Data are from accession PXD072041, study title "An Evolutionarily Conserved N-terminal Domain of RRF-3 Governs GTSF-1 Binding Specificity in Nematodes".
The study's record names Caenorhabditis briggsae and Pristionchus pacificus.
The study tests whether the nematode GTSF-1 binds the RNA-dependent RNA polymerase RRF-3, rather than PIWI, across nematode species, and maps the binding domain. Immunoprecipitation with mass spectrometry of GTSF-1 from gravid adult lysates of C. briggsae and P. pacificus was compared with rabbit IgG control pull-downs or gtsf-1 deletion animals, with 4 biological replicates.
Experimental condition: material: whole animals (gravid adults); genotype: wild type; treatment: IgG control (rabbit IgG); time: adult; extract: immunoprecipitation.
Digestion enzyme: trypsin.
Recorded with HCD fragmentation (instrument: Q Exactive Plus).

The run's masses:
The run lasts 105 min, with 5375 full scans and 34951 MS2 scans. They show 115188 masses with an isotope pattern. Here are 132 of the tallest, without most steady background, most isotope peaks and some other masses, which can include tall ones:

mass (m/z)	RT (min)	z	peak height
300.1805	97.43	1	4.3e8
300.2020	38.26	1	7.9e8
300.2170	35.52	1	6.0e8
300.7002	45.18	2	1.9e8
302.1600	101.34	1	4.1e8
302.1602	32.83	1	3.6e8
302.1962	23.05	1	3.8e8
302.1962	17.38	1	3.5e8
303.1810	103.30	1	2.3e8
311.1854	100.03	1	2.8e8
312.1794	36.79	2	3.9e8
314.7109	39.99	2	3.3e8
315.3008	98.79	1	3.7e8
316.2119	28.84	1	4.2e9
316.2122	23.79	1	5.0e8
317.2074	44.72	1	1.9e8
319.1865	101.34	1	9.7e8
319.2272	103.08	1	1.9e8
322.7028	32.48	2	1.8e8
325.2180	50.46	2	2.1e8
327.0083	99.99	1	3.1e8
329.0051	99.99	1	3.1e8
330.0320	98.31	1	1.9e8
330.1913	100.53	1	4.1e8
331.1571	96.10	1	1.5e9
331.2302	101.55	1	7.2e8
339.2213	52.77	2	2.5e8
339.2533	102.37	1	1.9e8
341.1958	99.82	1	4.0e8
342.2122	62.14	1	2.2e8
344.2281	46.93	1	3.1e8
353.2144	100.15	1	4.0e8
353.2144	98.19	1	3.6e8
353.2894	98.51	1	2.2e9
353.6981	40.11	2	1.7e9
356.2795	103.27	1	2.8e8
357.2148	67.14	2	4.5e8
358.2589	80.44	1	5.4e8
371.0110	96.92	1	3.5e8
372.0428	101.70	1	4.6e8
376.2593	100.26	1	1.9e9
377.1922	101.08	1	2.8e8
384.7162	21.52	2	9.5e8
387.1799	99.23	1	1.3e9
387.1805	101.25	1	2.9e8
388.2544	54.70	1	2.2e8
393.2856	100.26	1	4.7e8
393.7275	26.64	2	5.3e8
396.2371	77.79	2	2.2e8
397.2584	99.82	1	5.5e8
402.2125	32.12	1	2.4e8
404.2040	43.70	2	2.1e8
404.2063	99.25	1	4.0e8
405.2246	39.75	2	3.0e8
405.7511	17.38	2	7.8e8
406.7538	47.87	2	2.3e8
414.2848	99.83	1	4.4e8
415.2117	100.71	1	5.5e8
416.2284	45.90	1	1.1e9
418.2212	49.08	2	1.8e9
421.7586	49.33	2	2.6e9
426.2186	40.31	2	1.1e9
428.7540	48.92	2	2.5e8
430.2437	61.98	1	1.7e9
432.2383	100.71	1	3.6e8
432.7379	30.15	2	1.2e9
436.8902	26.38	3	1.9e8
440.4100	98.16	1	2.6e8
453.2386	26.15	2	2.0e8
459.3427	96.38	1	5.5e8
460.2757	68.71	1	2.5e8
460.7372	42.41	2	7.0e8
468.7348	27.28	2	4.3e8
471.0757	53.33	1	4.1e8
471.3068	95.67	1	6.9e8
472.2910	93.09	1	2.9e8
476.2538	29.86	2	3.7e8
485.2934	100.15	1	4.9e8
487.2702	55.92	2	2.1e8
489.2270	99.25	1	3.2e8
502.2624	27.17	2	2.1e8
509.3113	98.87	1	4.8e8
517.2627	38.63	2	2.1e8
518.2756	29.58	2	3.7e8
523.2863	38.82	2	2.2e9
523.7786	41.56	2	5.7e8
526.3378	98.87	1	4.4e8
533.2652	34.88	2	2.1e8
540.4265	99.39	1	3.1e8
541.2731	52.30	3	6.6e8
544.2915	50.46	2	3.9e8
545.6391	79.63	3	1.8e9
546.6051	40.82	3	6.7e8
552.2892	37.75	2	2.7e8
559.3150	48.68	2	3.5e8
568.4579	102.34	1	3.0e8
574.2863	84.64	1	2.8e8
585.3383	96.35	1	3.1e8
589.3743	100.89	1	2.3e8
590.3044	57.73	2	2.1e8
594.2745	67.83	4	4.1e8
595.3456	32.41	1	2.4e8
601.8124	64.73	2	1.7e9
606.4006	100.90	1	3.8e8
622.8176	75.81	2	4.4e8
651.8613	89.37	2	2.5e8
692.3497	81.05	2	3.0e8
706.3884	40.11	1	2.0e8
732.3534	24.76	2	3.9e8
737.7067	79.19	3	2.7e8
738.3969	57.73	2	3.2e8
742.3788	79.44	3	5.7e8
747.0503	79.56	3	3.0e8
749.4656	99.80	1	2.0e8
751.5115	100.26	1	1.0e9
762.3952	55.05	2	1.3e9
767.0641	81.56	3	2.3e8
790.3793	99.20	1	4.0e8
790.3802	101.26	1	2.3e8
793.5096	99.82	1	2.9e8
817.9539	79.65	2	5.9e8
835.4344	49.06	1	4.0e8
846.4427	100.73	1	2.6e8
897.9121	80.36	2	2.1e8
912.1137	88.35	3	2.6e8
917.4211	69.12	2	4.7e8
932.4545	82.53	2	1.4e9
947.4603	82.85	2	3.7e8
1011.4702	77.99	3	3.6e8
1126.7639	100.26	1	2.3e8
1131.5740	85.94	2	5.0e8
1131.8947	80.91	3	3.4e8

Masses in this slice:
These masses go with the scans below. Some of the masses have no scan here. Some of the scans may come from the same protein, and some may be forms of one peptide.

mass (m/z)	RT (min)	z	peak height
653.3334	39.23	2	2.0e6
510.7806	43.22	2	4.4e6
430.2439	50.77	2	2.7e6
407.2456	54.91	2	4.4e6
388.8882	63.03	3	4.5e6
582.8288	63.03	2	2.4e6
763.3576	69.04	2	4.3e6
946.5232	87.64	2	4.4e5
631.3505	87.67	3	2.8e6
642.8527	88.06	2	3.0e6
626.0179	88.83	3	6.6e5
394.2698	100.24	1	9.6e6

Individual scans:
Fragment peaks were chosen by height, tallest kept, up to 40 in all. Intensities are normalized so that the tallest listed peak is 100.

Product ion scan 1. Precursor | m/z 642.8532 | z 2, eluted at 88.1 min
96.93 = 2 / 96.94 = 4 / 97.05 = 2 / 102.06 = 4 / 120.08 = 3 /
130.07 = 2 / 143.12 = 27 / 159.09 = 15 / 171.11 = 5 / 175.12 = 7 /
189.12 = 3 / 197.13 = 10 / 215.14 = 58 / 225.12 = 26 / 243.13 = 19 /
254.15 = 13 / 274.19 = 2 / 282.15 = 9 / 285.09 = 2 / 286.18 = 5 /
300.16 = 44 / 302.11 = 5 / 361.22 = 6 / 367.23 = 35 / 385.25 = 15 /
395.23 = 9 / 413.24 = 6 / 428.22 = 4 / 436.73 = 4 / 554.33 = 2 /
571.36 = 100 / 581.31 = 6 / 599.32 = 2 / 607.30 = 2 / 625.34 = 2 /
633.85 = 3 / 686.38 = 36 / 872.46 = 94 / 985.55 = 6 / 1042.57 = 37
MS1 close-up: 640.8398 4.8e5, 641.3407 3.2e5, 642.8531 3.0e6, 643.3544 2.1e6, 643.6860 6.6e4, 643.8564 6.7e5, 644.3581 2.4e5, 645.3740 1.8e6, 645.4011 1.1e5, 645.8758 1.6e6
Candidate peptides:
1) ELGIWDPLSVR 99%
From: T-complex protein 1 subunit gamma (WBGene00112162, A0A2A6B7H4, Pristionchus pacificus)
Annotated peaks: y5 at 571.36, y7 at 872.46, a2 at 215.14, b3 at 300.16, y9 at 1042.57, y6 at 686.38, LG-CO internal at 143.12, b2-H2O at 225.12, b2 at 243.13, Imm-W at 159.09, a4 at 385.25, b3-H2O at 282.15, b4-H2O at 395.23, y1 at 175.12, b4 at 413.24, y3 at 361.22, b5-H2O at 581.31, y8 at 985.55, LG internal at 171.11, WD internal at 302.11, y5^2+ at 286.18, y7-NH3^2+ at 428.22, y7^2+ at 436.73, a1 at 102.06, p-H2O^2+ at 633.85, y2 at 274.19, b5 at 599.32, y5-NH3 at 554.33

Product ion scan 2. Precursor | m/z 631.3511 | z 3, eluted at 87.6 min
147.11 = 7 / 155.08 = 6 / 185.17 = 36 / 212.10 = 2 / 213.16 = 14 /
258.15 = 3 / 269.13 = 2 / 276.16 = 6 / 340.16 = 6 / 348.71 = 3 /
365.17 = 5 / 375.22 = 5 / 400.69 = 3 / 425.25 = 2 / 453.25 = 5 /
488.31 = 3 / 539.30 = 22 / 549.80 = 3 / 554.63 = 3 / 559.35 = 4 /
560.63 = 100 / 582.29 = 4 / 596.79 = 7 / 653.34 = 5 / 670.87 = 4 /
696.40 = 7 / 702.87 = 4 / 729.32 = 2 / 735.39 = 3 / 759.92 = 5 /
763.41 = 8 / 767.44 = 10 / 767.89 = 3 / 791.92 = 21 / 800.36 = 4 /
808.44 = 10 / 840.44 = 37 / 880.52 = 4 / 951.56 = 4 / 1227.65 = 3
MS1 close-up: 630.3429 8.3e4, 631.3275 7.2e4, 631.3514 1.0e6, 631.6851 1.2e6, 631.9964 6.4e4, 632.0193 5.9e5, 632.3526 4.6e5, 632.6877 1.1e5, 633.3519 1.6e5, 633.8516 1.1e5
Candidate peptides:
1) LVPGGGALEM(+15.99)ALAHALVEK 99%
From: T-complex protein 1 subunit gamma (WBGene00112162, A0A2A6B7H4, Pristionchus pacificus)
Annotated peaks: y17^3+ at 560.63, y17^2+ at 840.44, a2 at 185.17, y16^2+ at 791.92, b2 at 213.16, y17-CH4SO^2+ at 808.44, y7 at 767.44, y15^2+ at 763.41, y6 at 696.40, y1 at 147.11, PGGGA internal at 340.16, y2 at 276.16, PG internal at 155.08, PGGGAL internal at 453.25, y16-CH4SO^2+ at 759.92, y3 at 375.22, b15^2+ at 702.87, y5 at 559.35, y8 at 880.52, y12^2+ at 670.87, y9 at 951.56, y2-H2O at 258.15, y10^2+ at 549.80, y11 at 1227.65, y4 at 488.31, y6^2+ at 348.71, PGG internal at 212.10, PGGG internal at 269.13

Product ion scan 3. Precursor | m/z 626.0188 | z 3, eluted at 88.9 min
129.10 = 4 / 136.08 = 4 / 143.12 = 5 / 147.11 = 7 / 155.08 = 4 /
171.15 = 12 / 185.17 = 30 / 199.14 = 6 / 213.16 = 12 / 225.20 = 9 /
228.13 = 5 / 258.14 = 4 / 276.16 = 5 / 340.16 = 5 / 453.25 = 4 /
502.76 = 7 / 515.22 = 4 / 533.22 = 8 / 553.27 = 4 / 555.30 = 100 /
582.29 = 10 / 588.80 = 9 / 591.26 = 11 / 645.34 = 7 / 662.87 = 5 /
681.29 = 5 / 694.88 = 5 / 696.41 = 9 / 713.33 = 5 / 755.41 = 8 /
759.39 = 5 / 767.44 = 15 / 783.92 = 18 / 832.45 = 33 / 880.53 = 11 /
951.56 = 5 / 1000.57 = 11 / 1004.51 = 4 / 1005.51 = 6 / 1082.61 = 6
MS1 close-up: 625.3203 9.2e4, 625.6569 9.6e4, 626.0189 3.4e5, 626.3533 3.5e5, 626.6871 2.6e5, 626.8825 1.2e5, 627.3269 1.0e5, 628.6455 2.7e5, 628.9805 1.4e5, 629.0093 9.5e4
Against scan 2, this peptide measures about 16.00 Da lighter. Shared peaks include that scan's b2, y1, y2, y6, y7, y8 and y9. Moved by the same mass, divided by the ion's charge: that scan's b15^2+ to 694.88, y12^2+ to 662.87, y15^2+ to 755.41, y16^2+ to 783.92, y17^2+ to 832.45.
Candidate peptides:
1) LVPGGGALEMALAHALVEK 99%
From: T-complex protein 1 subunit gamma (WBGene00112162, A0A2A6B7H4, Pristionchus pacificus)
Annotated peaks: y17^3+ at 555.30, y17^2+ at 832.45, a2 at 185.17, y16^2+ at 783.92, y7 at 767.44, b2 at 213.16, y8 at 880.53, y6 at 696.41, y15^2+ at 755.41, y1 at 147.11, y10 at 1082.61, y9 at 951.56, PGGGA internal at 340.16, y2 at 276.16, b15^2+ at 694.88, y12^2+ at 662.87, PG internal at 155.08, y1-H2O at 129.10, y2-H2O at 258.14, PGGGAL internal at 453.25

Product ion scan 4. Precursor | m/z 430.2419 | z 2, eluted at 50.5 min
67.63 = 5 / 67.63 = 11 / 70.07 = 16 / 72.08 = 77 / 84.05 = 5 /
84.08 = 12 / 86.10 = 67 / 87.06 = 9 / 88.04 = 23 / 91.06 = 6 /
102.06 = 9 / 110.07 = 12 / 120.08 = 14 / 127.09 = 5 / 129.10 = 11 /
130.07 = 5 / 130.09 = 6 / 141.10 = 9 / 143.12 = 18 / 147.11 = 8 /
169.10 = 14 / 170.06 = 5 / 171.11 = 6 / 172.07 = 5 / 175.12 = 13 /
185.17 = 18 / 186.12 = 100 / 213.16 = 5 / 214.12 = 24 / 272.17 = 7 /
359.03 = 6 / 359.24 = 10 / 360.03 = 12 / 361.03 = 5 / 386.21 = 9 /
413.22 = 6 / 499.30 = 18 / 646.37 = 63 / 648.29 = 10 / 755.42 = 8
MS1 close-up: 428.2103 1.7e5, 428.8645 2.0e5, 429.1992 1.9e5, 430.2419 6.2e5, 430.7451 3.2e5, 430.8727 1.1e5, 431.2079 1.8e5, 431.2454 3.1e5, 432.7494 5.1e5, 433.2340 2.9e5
Candidate peptides:
1) NVFLNPR 98%
From: T-complex protein 1 subunit gamma (WBGene00112162, A0A2A6B7H4, Pristionchus pacificus)
Annotated peaks: a2 at 186.12, Imm-V at 72.08, Imm-L/I at 86.10, y5 at 646.37, b2 at 214.12, y4 at 499.30, Imm-P at 70.07, Imm-F at 120.08, y1 at 175.12, y3 at 386.21, a1 at 87.06, y2 at 272.17

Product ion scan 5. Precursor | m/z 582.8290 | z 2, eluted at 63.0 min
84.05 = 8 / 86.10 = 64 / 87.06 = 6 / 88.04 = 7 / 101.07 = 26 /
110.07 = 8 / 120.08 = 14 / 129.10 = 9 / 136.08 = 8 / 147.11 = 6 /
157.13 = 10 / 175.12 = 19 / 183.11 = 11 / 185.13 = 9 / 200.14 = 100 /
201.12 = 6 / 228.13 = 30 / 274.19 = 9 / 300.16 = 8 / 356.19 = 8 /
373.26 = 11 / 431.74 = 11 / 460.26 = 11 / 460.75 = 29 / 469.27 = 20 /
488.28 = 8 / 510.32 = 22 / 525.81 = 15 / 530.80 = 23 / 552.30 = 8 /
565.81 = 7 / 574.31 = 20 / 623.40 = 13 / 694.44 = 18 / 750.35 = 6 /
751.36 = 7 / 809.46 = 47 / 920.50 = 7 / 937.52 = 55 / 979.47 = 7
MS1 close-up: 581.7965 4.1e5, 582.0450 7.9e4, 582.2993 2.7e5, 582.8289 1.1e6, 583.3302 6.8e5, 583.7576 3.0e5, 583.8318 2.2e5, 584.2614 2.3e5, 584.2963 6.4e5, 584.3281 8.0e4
Candidate peptides:
1) NLQDALHVVR 99%
From: T-complex protein 1 subunit gamma (WBGene00112162, A0A2A6B7H4, Pristionchus pacificus)
Annotated peaks: a2 at 200.14, Imm-L/I at 86.10, y8 at 937.52, y7 at 809.46, b2 at 228.13, y8-NH3^2+ at 460.75, Imm-Q at 101.07, y4 at 510.32, y8^2+ at 469.27, p-NH3^2+ at 574.31, y1 at 175.12, y6 at 694.44, y9^2+ at 525.81, y5 at 623.40, y8-H2O^2+ at 460.26, y3 at 373.26, AL-CO internal at 157.13, AL internal at 185.13, y2 at 274.19, Imm-H at 110.07, b3 at 356.19, DAL internal at 300.16, Imm-Q-NH3 at 84.05, Imm-D at 88.04, y8-NH3 at 920.50, a1 at 87.06

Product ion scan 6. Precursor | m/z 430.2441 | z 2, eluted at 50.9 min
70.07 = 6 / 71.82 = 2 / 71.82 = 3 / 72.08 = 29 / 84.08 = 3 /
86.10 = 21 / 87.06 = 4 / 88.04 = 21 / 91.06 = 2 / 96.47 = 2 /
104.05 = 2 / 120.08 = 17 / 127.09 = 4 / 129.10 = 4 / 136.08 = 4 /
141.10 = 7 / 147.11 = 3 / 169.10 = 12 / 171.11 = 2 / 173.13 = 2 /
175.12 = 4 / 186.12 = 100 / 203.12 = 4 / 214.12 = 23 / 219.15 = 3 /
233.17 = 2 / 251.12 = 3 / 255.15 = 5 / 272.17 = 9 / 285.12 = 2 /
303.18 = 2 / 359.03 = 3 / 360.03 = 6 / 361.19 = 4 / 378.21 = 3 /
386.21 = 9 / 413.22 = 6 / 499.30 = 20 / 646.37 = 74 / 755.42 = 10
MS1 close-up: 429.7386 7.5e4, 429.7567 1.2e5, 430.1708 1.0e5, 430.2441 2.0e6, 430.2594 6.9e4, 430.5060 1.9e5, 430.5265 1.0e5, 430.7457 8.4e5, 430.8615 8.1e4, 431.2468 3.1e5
Same precursor as scan 4 and at about the same time. Shared peaks include scan 4's b2, y1, y2, y3, y4 and y5.
Candidate peptides:
1) NVFLNPR 99%
From: T-complex protein 1 subunit gamma (WBGene00112162, A0A2A6B7H4, Pristionchus pacificus)
Annotated peaks: a2 at 186.12, y5 at 646.37, Imm-V at 72.08, b2 at 214.12, Imm-L/I at 86.10, y4 at 499.30, Imm-F at 120.08, y3 at 386.21, y2 at 272.17, Imm-P at 70.07, y2-NH3 at 255.15, b3 at 361.19, a1 at 87.06, y1 at 175.12

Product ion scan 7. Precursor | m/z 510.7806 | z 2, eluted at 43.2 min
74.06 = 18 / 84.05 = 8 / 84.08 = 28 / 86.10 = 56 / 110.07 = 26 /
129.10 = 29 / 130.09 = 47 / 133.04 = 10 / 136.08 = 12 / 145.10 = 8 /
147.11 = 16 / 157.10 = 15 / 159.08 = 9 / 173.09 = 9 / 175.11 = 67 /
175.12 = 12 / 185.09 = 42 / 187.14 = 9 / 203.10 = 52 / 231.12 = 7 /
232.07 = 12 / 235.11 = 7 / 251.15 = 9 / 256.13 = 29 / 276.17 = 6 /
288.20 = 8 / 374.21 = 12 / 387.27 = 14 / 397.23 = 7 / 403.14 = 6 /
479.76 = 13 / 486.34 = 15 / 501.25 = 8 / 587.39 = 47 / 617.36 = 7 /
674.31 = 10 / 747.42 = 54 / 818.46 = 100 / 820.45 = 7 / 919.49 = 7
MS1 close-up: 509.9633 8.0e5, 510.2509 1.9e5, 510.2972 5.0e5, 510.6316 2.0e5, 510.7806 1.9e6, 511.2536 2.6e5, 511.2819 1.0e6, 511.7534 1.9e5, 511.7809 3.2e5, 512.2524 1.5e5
Candidate peptides:
1) TTAC(+57.02)TVVLR 99%
From: T-complex protein 1 subunit gamma (WBGene00112162, A0A2A6B7H4, Pristionchus pacificus)
Annotated peaks: y7 at 818.46, a2 at 175.11, Imm-L/I at 86.10, y6 at 747.42, b2 at 203.10, y5 at 587.39, b2-H2O at 185.09, b3-H2O at 256.13, a1 at 74.06, y4 at 486.34, y3 at 387.27, y6^2+ at 374.21, AC(+57.02) internal at 232.07, y1 at 175.12, Imm-C(cam) at 133.04, TA internal at 173.09, y2 at 288.20, TA-CO internal at 145.10, y8 at 919.49

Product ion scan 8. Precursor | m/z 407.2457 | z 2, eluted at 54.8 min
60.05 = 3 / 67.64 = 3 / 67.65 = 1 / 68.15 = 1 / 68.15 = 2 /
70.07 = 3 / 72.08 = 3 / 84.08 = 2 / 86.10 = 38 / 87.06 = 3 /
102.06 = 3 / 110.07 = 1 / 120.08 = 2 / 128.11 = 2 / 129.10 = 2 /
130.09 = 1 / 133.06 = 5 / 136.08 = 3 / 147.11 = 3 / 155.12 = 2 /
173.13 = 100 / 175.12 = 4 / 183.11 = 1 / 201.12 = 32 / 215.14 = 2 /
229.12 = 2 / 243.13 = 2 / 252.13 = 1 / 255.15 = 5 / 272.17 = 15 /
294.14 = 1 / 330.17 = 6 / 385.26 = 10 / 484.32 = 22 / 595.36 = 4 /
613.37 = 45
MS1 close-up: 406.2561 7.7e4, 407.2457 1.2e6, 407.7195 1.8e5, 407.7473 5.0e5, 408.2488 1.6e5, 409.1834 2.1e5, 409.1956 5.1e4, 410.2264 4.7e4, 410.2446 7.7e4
Candidate peptides:
1) SLEVIPR 99%
From: T-complex protein 1 subunit gamma (WBGene00112162, A0A2A6B7H4, Pristionchus pacificus)
Annotated peaks: a2 at 173.13, y5 at 613.37, Imm-L/I at 86.10, b2 at 201.12, y4 at 484.32, y2 at 272.17, y3 at 385.26, b3 at 330.17, y2-NH3 at 255.15, y1 at 175.12, y5-H2O at 595.36, Imm-E at 102.06, Imm-P at 70.07, a1 at 60.05, Imm-V at 72.08, LE internal at 243.13, EV internal at 229.12, LE-CO internal at 215.14, b2-H2O at 183.11

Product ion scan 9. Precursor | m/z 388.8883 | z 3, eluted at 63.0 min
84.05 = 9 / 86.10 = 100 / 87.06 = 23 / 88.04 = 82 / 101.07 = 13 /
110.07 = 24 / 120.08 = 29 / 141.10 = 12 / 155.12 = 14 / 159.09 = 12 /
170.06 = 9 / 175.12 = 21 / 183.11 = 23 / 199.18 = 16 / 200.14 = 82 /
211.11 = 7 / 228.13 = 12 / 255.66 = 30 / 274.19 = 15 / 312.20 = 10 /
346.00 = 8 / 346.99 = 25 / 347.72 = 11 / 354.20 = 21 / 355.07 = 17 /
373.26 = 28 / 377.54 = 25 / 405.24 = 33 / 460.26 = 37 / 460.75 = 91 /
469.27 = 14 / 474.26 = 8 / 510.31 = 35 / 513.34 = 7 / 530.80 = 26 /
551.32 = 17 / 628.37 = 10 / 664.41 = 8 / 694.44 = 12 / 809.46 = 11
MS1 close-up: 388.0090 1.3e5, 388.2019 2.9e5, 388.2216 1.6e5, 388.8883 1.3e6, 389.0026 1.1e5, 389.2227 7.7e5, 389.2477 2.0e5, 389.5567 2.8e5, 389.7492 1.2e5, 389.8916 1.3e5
The same neutral mass as scan 5, at another charge and at about the same time. Shared peaks include that scan's b2, y1, y2, y3, y4, y6, y7 and y8^2+.
Candidate peptides:
1) NLQDALHVVR 99%
From: T-complex protein 1 subunit gamma (WBGene00112162, A0A2A6B7H4, Pristionchus pacificus)
Annotated peaks: Imm-L/I at 86.10, y8-NH3^2+ at 460.75, a2 at 200.14, Imm-D at 88.04, y8-H2O^2+ at 460.26, y4 at 510.31, y7^2+ at 405.24, y4^2+ at 255.66, y3 at 373.26, Imm-H at 110.07, a1 at 87.06, y1 at 175.12, y2 at 274.19, y8^2+ at 469.27, Imm-Q at 101.07, y6 at 694.44, b2 at 228.13, y6^2+ at 347.72, y7 at 809.46, y5^2+ at 312.20, Imm-Q-NH3 at 84.05, b2-NH3 at 211.11

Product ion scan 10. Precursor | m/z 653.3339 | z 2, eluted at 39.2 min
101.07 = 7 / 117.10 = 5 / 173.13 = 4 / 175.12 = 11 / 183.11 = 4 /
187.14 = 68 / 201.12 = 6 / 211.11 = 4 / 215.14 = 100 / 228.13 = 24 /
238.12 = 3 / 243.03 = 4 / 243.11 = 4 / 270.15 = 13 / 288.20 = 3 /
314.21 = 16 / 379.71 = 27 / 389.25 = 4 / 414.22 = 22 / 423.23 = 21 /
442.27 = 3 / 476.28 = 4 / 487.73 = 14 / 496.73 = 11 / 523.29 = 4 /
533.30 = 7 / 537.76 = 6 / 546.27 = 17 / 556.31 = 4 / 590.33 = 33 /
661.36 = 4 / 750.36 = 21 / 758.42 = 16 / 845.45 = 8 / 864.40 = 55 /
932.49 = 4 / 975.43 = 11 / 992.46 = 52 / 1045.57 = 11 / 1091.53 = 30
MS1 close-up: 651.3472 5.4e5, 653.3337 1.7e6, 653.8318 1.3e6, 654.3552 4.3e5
Candidate peptides:
1) TLVQNC(+57.02)GGSTIR 99%
From: T-complex protein 1 subunit gamma (WBGene00112162, A0A2A6B7H4, Pristionchus pacificus)
Annotated peaks: b2 at 215.14, a2 at 187.14, y8 at 864.40, y9 at 992.46, y6 at 590.33, y10 at 1091.53, VQ internal at 228.13, y7 at 750.36, y10^2+ at 546.27, b3 at 314.21, y9-H2O^2+ at 487.73, y9^2+ at 496.73, y9-NH3 at 975.43, y1 at 175.12, Imm-Q at 101.07, y5 at 533.30, y10-NH3^2+ at 537.76, b5 at 556.31, y4 at 476.28, QN internal at 243.11, y3 at 389.25, b4 at 442.27, y2 at 288.20

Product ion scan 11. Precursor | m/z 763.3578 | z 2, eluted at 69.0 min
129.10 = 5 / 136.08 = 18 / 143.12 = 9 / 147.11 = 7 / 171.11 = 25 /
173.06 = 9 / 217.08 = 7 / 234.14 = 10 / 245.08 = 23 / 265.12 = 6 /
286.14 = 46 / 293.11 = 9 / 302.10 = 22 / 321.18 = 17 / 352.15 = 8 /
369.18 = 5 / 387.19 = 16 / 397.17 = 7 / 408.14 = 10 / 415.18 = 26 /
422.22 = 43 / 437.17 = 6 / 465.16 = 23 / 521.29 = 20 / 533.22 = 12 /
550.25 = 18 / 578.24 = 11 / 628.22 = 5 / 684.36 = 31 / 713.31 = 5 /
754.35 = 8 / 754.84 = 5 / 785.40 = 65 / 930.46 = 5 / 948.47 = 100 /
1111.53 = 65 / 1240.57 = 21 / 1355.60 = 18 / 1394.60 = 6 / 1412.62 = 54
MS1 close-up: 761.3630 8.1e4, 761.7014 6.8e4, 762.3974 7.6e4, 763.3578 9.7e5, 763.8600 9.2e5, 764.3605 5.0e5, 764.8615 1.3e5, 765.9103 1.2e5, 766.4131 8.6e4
Candidate peptides:
1) IGDEYYTYVTSSK 99%
From: T-complex protein 1 subunit gamma (WBGene00112162, A0A2A6B7H4, Pristionchus pacificus)
Annotated peaks: y8 at 948.47, y7 at 785.40, y9 at 1111.53, y12 at 1412.62, b3 at 286.14, y4 at 422.22, y6 at 684.36, b4 at 415.18, b2 at 171.11, DE internal at 245.08, GDEY internal at 465.16, GDE internal at 302.10, y10 at 1240.57, y5 at 521.29, y11 at 1355.60, Imm-Y at 136.08, a5 at 550.25, y3 at 321.18, a4 at 387.19, b5 at 578.24, DEY internal at 408.14, y2 at 234.14, a2 at 143.12, GD internal at 173.06, EY internal at 293.11, p-H2O^2+ at 754.35, b4-H2O at 397.17, DE-CO internal at 217.08, y1 at 147.11, y12-H2O at 1394.60, YT internal at 265.12, y1-H2O at 129.10, y8-H2O at 930.46, p-NH3^2+ at 754.84

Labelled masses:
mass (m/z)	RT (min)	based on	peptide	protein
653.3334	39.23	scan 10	TLVQNC(+57.02)GGSTIR	T-complex protein 1 subunit gamma (A0A2A6B7H4)
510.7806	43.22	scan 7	TTAC(+57.02)TVVLR	T-complex protein 1 subunit gamma (A0A2A6B7H4)
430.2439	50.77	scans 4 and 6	NVFLNPR	T-complex protein 1 subunit gamma (A0A2A6B7H4)
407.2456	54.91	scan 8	SLEVIPR	T-complex protein 1 subunit gamma (A0A2A6B7H4)
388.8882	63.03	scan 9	NLQDALHVVR	T-complex protein 1 subunit gamma (A0A2A6B7H4)
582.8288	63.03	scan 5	NLQDALHVVR	T-complex protein 1 subunit gamma (A0A2A6B7H4)
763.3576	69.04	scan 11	IGDEYYTYVTSSK	T-complex protein 1 subunit gamma (A0A2A6B7H4)
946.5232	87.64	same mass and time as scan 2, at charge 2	LVPGGGALEM(+15.99)ALAHALVEK	T-complex protein 1 subunit gamma (A0A2A6B7H4)
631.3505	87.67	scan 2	LVPGGGALEM(+15.99)ALAHALVEK	T-complex protein 1 subunit gamma (A0A2A6B7H4)
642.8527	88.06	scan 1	ELGIWDPLSVR	T-complex protein 1 subunit gamma (A0A2A6B7H4)
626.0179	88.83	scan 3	LVPGGGALEMALAHALVEK	T-complex protein 1 subunit gamma (A0A2A6B7H4)
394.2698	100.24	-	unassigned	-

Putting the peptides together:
- Scans 1, 2, 3, 4, 5, 6, 7, 8, 9, 10 and 11: 8 peptides of T-complex protein 1 subunit gamma (WBGene00112162, A0A2A6B7H4, Pristionchus pacificus). These scans cover residues 374-395, 408-443, 461-479 and 511-521 of its 583 residues.